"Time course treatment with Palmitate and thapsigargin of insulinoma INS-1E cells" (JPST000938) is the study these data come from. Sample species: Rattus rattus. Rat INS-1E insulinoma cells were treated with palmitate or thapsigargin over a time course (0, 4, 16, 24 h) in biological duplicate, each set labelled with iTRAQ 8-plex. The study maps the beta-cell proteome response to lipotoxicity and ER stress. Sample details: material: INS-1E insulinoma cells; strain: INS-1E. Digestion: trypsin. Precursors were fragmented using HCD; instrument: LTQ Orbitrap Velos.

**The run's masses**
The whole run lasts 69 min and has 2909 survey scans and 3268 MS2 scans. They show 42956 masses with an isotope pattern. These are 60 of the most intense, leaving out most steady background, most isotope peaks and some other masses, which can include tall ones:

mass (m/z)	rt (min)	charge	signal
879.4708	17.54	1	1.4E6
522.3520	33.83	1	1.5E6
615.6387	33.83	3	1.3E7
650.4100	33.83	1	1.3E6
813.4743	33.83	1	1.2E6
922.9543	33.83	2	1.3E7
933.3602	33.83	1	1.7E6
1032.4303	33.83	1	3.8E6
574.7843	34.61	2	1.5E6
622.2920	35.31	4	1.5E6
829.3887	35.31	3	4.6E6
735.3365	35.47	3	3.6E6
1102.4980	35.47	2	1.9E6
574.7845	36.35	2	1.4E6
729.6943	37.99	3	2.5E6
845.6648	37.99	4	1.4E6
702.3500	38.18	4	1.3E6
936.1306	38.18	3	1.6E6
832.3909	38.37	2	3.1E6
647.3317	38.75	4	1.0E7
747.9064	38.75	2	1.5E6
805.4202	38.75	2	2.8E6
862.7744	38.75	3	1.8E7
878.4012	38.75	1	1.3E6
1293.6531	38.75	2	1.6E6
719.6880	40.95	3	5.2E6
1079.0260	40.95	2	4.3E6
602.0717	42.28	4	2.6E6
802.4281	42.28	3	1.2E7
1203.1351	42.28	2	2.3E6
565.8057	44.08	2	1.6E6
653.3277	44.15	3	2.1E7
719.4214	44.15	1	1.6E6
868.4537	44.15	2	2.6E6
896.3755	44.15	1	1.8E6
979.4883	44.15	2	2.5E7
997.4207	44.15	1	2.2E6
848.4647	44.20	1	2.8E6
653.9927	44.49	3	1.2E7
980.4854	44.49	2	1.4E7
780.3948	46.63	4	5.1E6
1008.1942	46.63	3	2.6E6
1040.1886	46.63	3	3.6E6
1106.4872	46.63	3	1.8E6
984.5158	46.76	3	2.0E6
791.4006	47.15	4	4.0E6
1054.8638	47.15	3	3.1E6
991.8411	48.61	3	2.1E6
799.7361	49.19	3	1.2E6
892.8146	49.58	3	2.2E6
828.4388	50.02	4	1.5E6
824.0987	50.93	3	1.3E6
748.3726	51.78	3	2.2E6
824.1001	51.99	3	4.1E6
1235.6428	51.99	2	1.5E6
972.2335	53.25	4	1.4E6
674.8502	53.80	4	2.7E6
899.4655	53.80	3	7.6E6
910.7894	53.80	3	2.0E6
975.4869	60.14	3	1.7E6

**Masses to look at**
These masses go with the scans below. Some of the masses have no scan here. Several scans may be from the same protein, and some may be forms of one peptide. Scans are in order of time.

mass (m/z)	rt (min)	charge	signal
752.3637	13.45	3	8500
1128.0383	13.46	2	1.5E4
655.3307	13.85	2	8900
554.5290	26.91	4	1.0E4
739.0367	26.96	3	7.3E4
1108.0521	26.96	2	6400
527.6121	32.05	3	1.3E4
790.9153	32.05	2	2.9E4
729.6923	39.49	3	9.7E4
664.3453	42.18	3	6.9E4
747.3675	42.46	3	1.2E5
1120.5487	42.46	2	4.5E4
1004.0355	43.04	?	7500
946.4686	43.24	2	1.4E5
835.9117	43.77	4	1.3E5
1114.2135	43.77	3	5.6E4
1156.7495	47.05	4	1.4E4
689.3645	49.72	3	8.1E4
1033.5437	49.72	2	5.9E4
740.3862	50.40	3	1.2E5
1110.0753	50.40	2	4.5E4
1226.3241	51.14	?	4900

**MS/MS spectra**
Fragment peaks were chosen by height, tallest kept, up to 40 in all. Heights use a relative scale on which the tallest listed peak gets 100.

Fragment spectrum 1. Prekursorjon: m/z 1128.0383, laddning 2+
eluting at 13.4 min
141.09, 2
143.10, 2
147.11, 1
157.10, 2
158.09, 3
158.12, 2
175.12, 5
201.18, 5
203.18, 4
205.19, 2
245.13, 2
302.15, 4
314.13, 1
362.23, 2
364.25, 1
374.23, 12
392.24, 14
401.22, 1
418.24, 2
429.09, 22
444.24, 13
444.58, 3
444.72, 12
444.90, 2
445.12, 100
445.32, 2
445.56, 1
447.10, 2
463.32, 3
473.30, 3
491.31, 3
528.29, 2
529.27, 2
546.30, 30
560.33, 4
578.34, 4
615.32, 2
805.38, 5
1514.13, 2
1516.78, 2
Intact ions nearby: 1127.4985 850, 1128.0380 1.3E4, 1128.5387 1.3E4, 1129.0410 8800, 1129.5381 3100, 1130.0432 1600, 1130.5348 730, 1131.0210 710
Interpreted peaks: 175.12 (y1 +R); 418.24 (y4 +VGS); 546.30 (y6 +GA); 805.38 (y9 +SGD); 392.24 (b1 +[iTRAQ8plex]-S); 491.31 (b2 +V); 578.34 (b3 +S); 158.09 (y1-NH3); 245.13 (y2-NH3); 302.15 (y3-NH3); 401.22 (y4-NH3); 528.29 (y6-H2O); 529.27 (y6-NH3); 473.30 (b2-H2O); 560.33 (b3-H2O); 364.25 (a1); 463.32 (a2); 314.13 (internal PSE)
Plausible peptides:
1. [iTRAQ8plex]-SVSTPSEAGSQDSGDGAVGSR [very likely]
From: Cytoplasmic dynein 1 intermediate chain 2 (Dync1i2, Q62871, Rattus norvegicus)

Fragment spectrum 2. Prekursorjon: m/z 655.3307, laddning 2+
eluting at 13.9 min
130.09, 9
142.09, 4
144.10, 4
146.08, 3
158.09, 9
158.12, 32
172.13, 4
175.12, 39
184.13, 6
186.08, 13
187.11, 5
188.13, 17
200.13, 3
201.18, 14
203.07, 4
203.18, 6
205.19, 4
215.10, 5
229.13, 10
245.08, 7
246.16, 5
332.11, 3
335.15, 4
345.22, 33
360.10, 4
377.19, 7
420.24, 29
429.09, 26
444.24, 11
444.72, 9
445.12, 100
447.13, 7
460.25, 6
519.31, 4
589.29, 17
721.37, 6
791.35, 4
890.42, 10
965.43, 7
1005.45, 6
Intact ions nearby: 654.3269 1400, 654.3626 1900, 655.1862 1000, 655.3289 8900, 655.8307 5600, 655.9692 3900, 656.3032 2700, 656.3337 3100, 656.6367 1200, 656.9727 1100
Interpreted peaks: 175.12 (y1 +R); 246.16 (y2 +A); 345.22 (y3 +V); 460.25 (y4 +D); 589.29 (y5 +E); 791.35 (y7 +SD); 890.42 (y8 +V); 420.24 (b1 +[iTRAQ8plex]-D); 519.31 (b2 +V); 721.37 (b4 +SD); 965.43 (b6 +ED); 158.09 (y1-NH3); 229.13 (y2-NH3); 332.11 (internal SDE); 360.10 (internal DED); 447.13 (internal SDED)
Plausible peptides:
1. [iTRAQ8plex]-DVSDEDVAR [near certain]
From: Vacuolar protein sorting-associated protein 16 homolog (Vps16, A6HQ90, Rattus norvegicus)

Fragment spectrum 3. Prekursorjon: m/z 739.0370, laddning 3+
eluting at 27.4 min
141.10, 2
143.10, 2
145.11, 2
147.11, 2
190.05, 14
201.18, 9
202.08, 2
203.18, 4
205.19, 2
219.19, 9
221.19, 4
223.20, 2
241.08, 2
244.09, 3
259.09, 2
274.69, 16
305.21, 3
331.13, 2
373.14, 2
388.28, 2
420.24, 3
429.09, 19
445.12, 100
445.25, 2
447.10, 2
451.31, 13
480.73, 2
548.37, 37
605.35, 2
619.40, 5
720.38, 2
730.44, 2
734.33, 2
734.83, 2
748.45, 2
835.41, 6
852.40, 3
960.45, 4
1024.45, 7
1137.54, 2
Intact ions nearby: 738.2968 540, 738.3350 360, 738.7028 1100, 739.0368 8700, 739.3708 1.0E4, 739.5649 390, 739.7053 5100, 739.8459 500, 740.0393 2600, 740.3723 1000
Interpreted peaks: 451.31 (y1 +K[iTRAQ8plex]); 548.37 (y2 +P); 274.69 (y2^2); 619.40 (y3 +A); 748.45 (y4 +E); 190.05 (b1 +[Acetyl]-M[Oxidation]); 852.40 (b4 +DDK[iTRAQ8plex]); 1024.45 (b6 +GD); 1137.54 (b7 +L); 734.33 (b10^2 +SNE); 730.44 (y4-H2O); 241.08 (b2-CH4SO); 960.45 (b6-CH4SO); 331.13 (internal SNE); 373.14 (internal NEE); 605.35 (internal DK[iTRAQ8plex]G); 720.38 (internal DDK[iTRAQ8plex]G); 305.21 (intact tag); 734.83 (b10^2 M+1)
Plausible peptides:
1. [Acetyl]-M[Oxidation]DDK[iTRAQ8plex]GDLSNEEAPK[iTRAQ8plex] [near certain]
From: Death-inducer obliterator 1 (Dido1, A0A8I5ZXE0, Rattus norvegicus)

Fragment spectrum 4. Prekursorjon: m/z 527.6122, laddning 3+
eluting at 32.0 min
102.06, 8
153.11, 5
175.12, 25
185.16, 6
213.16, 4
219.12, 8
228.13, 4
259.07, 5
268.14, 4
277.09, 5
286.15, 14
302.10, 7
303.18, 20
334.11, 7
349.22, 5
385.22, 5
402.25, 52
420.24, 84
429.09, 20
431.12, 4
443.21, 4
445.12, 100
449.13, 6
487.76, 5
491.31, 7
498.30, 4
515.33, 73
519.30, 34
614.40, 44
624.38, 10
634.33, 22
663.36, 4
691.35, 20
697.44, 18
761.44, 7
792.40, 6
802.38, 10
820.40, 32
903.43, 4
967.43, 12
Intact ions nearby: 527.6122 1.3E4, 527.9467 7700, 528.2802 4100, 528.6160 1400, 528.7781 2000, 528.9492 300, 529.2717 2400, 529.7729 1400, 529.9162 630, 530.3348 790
Interpreted peaks: 175.12 (y1 +R); 303.18 (y2 +Q); 402.25 (y3 +V); 515.33 (y4 +L); 614.40 (y5 +V); 761.44 (y6 +M[Oxidation]); 420.24 (b1 +[iTRAQ8plex]-D); 519.30 (b2 +V); 634.33 (b3 +N[Deamidated]); 691.35 (b4 +G); 820.40 (b5 +E); 967.43 (b6 +M[Oxidation]); 286.15 (y2-NH3); 385.22 (y3-NH3); 498.30 (y4-NH3); 697.44 (y6-CH4SO); 802.38 (b5-H2O); 903.43 (b6-CH4SO); 491.31 (a2); 663.36 (a4); 792.40 (a5); 185.16 (internal VL-CO); 213.16 (internal VL); 228.13 (internal VQ); 259.07 (internal EM[Oxidation]-H2O); 277.09 (internal EM[Oxidation]); 302.10 (internal N[Deamidated]GE); 334.11 (internal GEM[Oxidation]); 449.13 (internal N[Deamidated]GEM[Oxidation]); 102.06 (E immonium)
Plausible peptides:
1. [iTRAQ8plex]-DVN[Deamidated]GEM[Oxidation]VLVQR [near certain]
From: DNA repair protein RAD50 (Rad50, Q9JIL8, Rattus norvegicus)

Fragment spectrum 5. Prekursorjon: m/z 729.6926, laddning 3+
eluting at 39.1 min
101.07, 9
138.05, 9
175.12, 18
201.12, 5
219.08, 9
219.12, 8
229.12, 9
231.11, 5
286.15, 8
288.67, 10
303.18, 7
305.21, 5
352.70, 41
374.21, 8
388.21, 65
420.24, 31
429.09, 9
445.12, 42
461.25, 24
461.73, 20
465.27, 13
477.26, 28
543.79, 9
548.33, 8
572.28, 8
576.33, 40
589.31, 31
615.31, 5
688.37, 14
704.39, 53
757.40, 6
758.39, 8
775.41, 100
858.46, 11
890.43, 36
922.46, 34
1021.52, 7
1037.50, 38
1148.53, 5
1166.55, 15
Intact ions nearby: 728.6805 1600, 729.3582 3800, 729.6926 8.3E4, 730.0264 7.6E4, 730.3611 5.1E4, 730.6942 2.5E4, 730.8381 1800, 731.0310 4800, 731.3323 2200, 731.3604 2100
Interpreted peaks: 175.12 (y1 +R); 303.18 (y2 +Q); 374.21 (y3 +A); 461.25 (y4 +S); 589.31 (y5 +Q); 688.37 (y6 +V); 890.43 (y8 +DS); 1037.50 (y9 +F); 1166.55 (y10 +E); 420.24 (b1 +[iTRAQ8plex]-N[Deamidated]); 477.26 (b2 +G); 576.33 (b3 +V); 704.39 (b4 +Q); 775.41 (b5 +A); 922.46 (b6 +M[Oxidation]); 1021.52 (b7 +V); 286.15 (y2-NH3); 572.28 (y5-NH3); 1148.53 (y10-H2O); 758.39 (b5-NH3); 858.46 (b6-CH4SO); 548.33 (a3); 201.12 (internal VE-CO); 219.08 (internal AM[Oxidation]); 229.12 (internal VE); 101.07 (Q immonium); 305.21 (intact tag)
Plausible peptides:
1. [iTRAQ8plex]-N[Deamidated]GVQAM[Oxidation]VEFDSVQSAQR [near certain]
From: Heterogeneous nuclear ribonucleoprotein L (Hnrnpl, F1LQ48, Rattus norvegicus)

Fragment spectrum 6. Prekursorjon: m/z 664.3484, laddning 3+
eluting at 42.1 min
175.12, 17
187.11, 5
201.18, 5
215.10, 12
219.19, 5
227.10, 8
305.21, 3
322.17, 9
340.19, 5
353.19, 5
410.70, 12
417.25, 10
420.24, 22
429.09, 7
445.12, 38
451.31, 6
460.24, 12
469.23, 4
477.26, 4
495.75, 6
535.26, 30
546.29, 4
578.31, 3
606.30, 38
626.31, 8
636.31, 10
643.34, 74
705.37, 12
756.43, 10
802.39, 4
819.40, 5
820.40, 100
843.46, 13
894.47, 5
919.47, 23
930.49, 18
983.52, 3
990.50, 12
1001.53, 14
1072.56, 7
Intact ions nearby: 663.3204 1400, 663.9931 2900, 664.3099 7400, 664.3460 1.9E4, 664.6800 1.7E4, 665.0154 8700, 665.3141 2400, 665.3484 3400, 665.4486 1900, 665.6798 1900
Interpreted peaks: 175.12 (y1 +R); 417.25 (y3 +LE); 546.29 (y4 +E); 643.34 (y5 +P); 322.17 (y5^2); 756.43 (y6 +I); 843.46 (y7 +S); 930.49 (y8 +S); 1001.53 (y9 +A); 1072.56 (y10 +A); 420.24 (b1 +[iTRAQ8plex]-D); 477.26 (b2 +G); 606.30 (b3 +E); 705.37 (b4 +V); 820.40 (b5 +D); 919.47 (b6 +V); 990.50 (b7 +A); 626.31 (y5-NH3); 983.52 (y9-H2O); 802.39 (b5-H2O); 578.31 (a3); 187.11 (internal VD-CO); 215.10 (internal VD); 227.10 (internal PE); 340.19 (internal IPE); 469.23 (internal PELE); 305.21 (intact tag)
Plausible peptides:
1. [iTRAQ8plex]-DGEVDVAASSIPELER [near certain]
From: Bromodomain adjacent to zinc finger domain, 2A (Baz2a, A0ABK0LBX1, Rattus norvegicus)

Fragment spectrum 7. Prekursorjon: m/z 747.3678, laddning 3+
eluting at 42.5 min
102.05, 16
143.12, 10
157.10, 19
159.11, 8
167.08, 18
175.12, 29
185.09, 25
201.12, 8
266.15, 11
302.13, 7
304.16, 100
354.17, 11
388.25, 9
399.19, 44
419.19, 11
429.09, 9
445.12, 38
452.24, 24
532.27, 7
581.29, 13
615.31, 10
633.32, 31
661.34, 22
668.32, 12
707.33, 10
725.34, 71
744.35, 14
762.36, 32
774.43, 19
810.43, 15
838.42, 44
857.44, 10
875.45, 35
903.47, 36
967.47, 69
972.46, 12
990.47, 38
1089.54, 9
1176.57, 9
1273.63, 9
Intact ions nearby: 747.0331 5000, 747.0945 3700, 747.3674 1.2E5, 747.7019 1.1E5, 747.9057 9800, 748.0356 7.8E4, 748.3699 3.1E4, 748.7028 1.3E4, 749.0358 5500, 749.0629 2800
Interpreted peaks: 175.12 (y1 +R); 304.16 (y2 +E); 419.19 (y3 +D); 532.27 (y4 +L); 633.32 (y5 +T); 762.36 (y6 +E); 875.45 (y7 +L); 990.47 (y8 +D); 1089.54 (y9 +V); 1176.57 (y10 +S); 1273.63 (y11 +P); 452.24 (b1 +[iTRAQ8plex]-M[Oxidation]); 581.29 (b2 +E); 668.32 (b3 +S); 725.34 (b4 +G); 838.42 (b5 +I); 967.47 (b6 +E); 615.31 (y5-H2O); 744.35 (y6-H2O); 857.44 (y7-H2O); 972.46 (y8-H2O); 661.34 (b4-CH4SO); 707.33 (b4-H2O); 774.43 (b5-CH4SO); 903.47 (b6-CH4SO); 810.43 (a5); 157.10 (internal PS-CO); 167.08 (internal PS-H2O); 185.09 (internal PS); 302.13 (internal SVD); 399.19 (internal PSVD); 102.05 (E immonium)
Plausible peptides:
1. [iTRAQ8plex]-M[Oxidation]ESGIEPSVDLETLDER [near certain]
From: BWK-1 (Gid8, A0A8I6AEK9, Rattus norvegicus)

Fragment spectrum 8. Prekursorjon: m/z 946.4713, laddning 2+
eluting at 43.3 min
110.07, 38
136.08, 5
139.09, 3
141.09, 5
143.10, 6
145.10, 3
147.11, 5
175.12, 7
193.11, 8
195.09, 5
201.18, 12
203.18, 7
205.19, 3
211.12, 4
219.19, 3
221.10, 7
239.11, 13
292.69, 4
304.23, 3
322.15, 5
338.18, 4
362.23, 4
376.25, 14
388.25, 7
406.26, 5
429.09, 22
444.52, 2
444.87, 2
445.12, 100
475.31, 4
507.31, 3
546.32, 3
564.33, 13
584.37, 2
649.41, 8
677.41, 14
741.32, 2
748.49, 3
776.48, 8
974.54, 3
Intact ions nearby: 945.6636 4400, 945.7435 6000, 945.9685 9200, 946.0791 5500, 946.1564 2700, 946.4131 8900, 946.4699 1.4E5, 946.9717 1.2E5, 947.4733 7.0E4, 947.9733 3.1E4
Interpreted peaks: no ion series assigned
Plausible peptides: no peptide assigned

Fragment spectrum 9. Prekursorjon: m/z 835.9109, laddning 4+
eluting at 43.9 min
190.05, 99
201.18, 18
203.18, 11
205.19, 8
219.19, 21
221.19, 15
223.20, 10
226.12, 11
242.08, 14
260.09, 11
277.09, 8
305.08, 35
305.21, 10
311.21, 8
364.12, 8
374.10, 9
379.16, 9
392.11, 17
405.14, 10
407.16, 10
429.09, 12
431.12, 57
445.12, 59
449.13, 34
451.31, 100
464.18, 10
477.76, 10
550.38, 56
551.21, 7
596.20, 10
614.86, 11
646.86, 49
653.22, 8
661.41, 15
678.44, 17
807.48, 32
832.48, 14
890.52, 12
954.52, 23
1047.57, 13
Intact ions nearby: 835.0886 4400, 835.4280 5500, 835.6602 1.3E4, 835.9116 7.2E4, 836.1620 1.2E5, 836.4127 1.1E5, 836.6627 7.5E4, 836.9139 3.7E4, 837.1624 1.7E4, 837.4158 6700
Interpreted peaks: 451.31 (y1 +K[iTRAQ8plex]); 550.38 (y2 +V); 678.44 (y3 +Q); 807.48 (y4 +E); 954.52 (y5 +M[Oxidation]); 477.76 (y5^2); 646.86 (y9^2); 190.05 (b1 +[Acetyl]-M[Oxidation]); 305.08 (b2 +D); 392.11 (b3 +S); 449.13 (b4 +G); 596.20 (b5 +F); 653.22 (b6 +G); 661.41 (y3-NH3); 890.52 (y5-CH4SO); 614.86 (y9-CH4SO^2); 374.10 (b3-H2O); 431.12 (b4-H2O); 277.09 (a2); 364.12 (a3); 226.12 (internal PGA); 242.08 (internal DSG-H2O); 260.09 (internal DSG); 405.14 (internal M[Oxidation]EQ); 407.16 (internal DSGF); 305.21 (intact tag)
Plausible peptides:
1. [Acetyl]-M[Oxidation]DSGFGSDFGGTGGGK[iTRAQ8plex]LDPGAIM[Oxidation]EQVK[iTRAQ8plex] [very likely]
From: Mitochondrial import inner membrane translocase subunit Tim13 (Timm13, P62076, Rattus norvegicus)

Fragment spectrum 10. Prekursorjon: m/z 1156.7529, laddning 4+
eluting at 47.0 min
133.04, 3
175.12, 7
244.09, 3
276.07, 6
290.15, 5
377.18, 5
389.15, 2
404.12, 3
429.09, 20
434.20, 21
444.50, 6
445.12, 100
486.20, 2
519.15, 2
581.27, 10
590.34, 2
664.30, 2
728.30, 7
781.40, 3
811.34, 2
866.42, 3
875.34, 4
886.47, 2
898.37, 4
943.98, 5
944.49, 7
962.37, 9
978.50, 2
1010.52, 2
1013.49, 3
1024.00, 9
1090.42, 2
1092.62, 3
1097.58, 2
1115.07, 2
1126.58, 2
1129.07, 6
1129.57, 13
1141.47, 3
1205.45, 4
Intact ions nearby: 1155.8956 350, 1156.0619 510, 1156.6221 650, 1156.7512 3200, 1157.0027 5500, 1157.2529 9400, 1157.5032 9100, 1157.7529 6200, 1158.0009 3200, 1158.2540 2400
Interpreted peaks: 175.12 (y1 +R); 290.15 (y2 +D); 377.18 (y3 +S); 434.20 (y4 +G); 581.27 (y5 +F); 875.34 (y7 +MM[Dioxidation]); 962.37 (y8 +S); 1090.42 (y9 +Q); 1205.45 (y10 +D); 590.34 (b3 +[iTRAQ8plex]-EGV); 866.42 (b5 +M[Oxidation]E); 1013.49 (b6 +F); 1126.58 (b7 +L); 781.40 (b11^2); 886.47 (b13^2 +PL); 943.98 (b14^2 +D); 1024.00 (b15^2 +C[Carbamidomethyl]); 1129.07 (b17^2 +PI); 244.09 (internal GGE); 389.15 (internal LDC[Carbamidomethyl]); 404.12 (internal C[Carbamidomethyl]DQ); 486.20 (internal PLDC[Carbamidomethyl]); 133.04 (C(cam) immonium); 944.49 (b14^2 M+1); 1129.57 (b17^2 M+1)
Plausible peptides:
1. [iTRAQ8plex]-EGVM[Oxidation]EFLLANHPLDC[Carbamidomethyl]PIC[Carbamidomethyl]DQGGEC[Carbamidomethyl]DLQDQSMM[Dioxidation]FGSDR [toss-up]
2. [iTRAQ8plex]-EGVM[Oxidation]EFLLANHPLDC[Carbamidomethyl]PIC[Carbamidomethyl]DQGGEC[Carbamidomethyl]DLQDQSM[Dioxidation]MFGSDR [toss-up]
Same sequence; the site is what is uncertain.
From: NADH-ubiquinone oxidoreductase 75 kDa subunit, mitochondrial (Ndufs1, Q66HF1, Rattus norvegicus)

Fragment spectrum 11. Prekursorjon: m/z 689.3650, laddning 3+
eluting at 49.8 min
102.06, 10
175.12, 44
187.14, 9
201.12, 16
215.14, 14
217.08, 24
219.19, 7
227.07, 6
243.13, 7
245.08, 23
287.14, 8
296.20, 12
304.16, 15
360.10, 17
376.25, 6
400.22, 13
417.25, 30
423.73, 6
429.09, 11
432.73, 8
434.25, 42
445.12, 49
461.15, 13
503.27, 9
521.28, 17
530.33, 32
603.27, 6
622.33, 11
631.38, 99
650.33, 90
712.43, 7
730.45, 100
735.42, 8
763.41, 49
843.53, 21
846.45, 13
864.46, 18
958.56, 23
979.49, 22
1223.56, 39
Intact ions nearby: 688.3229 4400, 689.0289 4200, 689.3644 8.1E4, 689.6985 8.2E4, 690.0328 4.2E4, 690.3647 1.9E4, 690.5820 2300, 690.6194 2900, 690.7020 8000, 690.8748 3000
Interpreted peaks: 175.12 (y1 +R); 304.16 (y2 +E); 417.25 (y3 +L); 530.33 (y4 +I); 631.38 (y5 +T); 730.45 (y6 +V); 843.53 (y7 +I); 958.56 (y8 +D); 434.25 (b1 +[iTRAQ8plex]-E); 521.28 (b2 +S); 650.33 (b3 +E); 763.41 (b4 +L); 864.46 (b5 +T); 979.49 (b6 +D); 1223.56 (b8 +ED); 287.14 (y2-NH3); 400.22 (y3-NH3); 712.43 (y6-H2O); 503.27 (b2-H2O); 846.45 (b5-H2O); 622.33 (a3); 735.42 (a4); 187.14 (internal LT-CO); 201.12 (internal VT); 215.14 (internal LT); 217.08 (internal SE); 227.07 (internal DE-H2O); 243.13 (internal EL); 245.08 (internal DE); 360.10 (internal DED); 461.15 (internal TDED); 102.06 (E immonium)
Plausible peptides:
1. [iTRAQ8plex]-ESELTDEDIVTILER [near certain]
From: SWI/SNF related, matrix associated, actin dependent regulator of chromatin, subfamily a, member 1 (Smarca1, A0A8I5YCJ3, Rattus norvegicus)

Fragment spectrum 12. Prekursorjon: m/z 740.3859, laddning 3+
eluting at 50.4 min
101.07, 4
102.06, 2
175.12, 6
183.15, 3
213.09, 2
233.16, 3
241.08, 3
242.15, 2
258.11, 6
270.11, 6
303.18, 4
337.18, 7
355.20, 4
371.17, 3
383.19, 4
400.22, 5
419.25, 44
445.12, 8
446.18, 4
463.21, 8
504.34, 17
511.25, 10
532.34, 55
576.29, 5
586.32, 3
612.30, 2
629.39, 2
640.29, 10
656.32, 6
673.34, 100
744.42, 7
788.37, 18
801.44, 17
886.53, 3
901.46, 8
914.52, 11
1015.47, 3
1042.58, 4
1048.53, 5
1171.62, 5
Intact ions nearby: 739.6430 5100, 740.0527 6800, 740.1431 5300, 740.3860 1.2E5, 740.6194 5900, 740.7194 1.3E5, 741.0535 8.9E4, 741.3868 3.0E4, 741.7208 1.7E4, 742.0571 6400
Interpreted peaks: 175.12 (y1 +R); 303.18 (y2 +Q); 463.21 (y3 +C[Carbamidomethyl]); 576.29 (y4 +L); 673.34 (y5 +P); 337.18 (y5^2); 788.37 (y6 +D); 901.46 (y7 +L); 1048.53 (y8 +F); 419.25 (b1 +[iTRAQ8plex]-N); 532.34 (b2 +I); 629.39 (b3 +P); 744.42 (b4 +N[Deamidated]); 801.44 (b5 +G); 914.52 (b6 +L); 1042.58 (b7 +Q); 1171.62 (b8 +E); 446.18 (y3-NH3); 656.32 (y5-NH3); 504.34 (a2); 886.53 (a6); 213.09 (internal PN[Deamidated]); 242.15 (internal LQ); 258.11 (internal QE); 270.11 (internal PN[Deamidated]G); 371.17 (internal PLC[Carbamidomethyl]); 383.19 (internal IPN[Deamidated]G); 511.25 (internal PN[Deamidated]GLQ); 640.29 (internal PN[Deamidated]GLQE); 101.07 (Q immonium); 102.06 (E immonium)
Plausible peptides:
1. [iTRAQ8plex]-NIPN[Deamidated]GLQEFLDPLC[Carbamidomethyl]QR [near certain]
From: Afadin (Afdn, O35889, Rattus norvegicus)

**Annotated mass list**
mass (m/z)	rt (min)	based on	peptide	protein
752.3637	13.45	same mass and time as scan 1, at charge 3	[iTRAQ8plex]-SVSTPSEAGSQDSGDGAVGSR	Dync1i2
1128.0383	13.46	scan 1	[iTRAQ8plex]-SVSTPSEAGSQDSGDGAVGSR	Dync1i2
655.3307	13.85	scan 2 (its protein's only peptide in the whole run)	[iTRAQ8plex]-DVSDEDVAR	Vps16 (rests on one peptide)
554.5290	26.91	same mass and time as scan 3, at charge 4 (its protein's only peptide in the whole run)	[Acetyl]-M[Oxidation]DDK[iTRAQ8plex]GDLSNEEAPK[iTRAQ8plex]	Dido1 (rests on one peptide)
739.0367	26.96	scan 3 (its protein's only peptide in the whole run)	[Acetyl]-M[Oxidation]DDK[iTRAQ8plex]GDLSNEEAPK[iTRAQ8plex]	Dido1 (rests on one peptide)
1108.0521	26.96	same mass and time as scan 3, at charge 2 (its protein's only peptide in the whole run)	[Acetyl]-M[Oxidation]DDK[iTRAQ8plex]GDLSNEEAPK[iTRAQ8plex]	Dido1 (rests on one peptide)
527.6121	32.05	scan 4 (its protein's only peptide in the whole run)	[iTRAQ8plex]-DVN[Deamidated]GEM[Oxidation]VLVQR	Rad50 (rests on one peptide)
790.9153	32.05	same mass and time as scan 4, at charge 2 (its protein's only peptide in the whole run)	[iTRAQ8plex]-DVN[Deamidated]GEM[Oxidation]VLVQR	Rad50 (rests on one peptide)
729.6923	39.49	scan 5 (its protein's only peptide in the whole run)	[iTRAQ8plex]-N[Deamidated]GVQAM[Oxidation]VEFDSVQSAQR	Hnrnpl (rests on one peptide)
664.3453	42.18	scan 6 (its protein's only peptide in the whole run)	[iTRAQ8plex]-DGEVDVAASSIPELER	Baz2a (rests on one peptide)
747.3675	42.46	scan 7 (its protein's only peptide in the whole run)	[iTRAQ8plex]-M[Oxidation]ESGIEPSVDLETLDER	Gid8 (rests on one peptide)
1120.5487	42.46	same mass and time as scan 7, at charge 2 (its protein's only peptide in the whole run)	[iTRAQ8plex]-M[Oxidation]ESGIEPSVDLETLDER	Gid8 (rests on one peptide)
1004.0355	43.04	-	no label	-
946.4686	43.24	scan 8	no label	-
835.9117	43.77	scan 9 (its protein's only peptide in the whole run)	[Acetyl]-M[Oxidation]DSGFGSDFGGTGGGK[iTRAQ8plex]LDPGAIM[Oxidation]EQVK[iTRAQ8plex]	Timm13 (rests on one peptide)
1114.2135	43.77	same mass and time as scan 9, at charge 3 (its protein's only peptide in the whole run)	[Acetyl]-M[Oxidation]DSGFGSDFGGTGGGK[iTRAQ8plex]LDPGAIM[Oxidation]EQVK[iTRAQ8plex]	Timm13 (rests on one peptide)
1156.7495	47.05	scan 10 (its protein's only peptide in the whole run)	[iTRAQ8plex]-EGVM[Oxidation]EFLLANHPLDC[Carbamidomethyl]PIC[Carbamidomethyl]DQGGEC[Carbamidomethyl]DLQDQSMM[Dioxidation]FGSDR (site uncertain)	Ndufs1 (rests on one peptide)
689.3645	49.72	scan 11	[iTRAQ8plex]-ESELTDEDIVTILER	Smarca1
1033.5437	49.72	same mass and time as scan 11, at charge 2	[iTRAQ8plex]-ESELTDEDIVTILER	Smarca1
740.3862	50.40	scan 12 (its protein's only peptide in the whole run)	[iTRAQ8plex]-NIPN[Deamidated]GLQEFLDPLC[Carbamidomethyl]QR	Afdn (rests on one peptide)
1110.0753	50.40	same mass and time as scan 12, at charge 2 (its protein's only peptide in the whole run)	[iTRAQ8plex]-NIPN[Deamidated]GLQEFLDPLC[Carbamidomethyl]QR	Afdn (rests on one peptide)
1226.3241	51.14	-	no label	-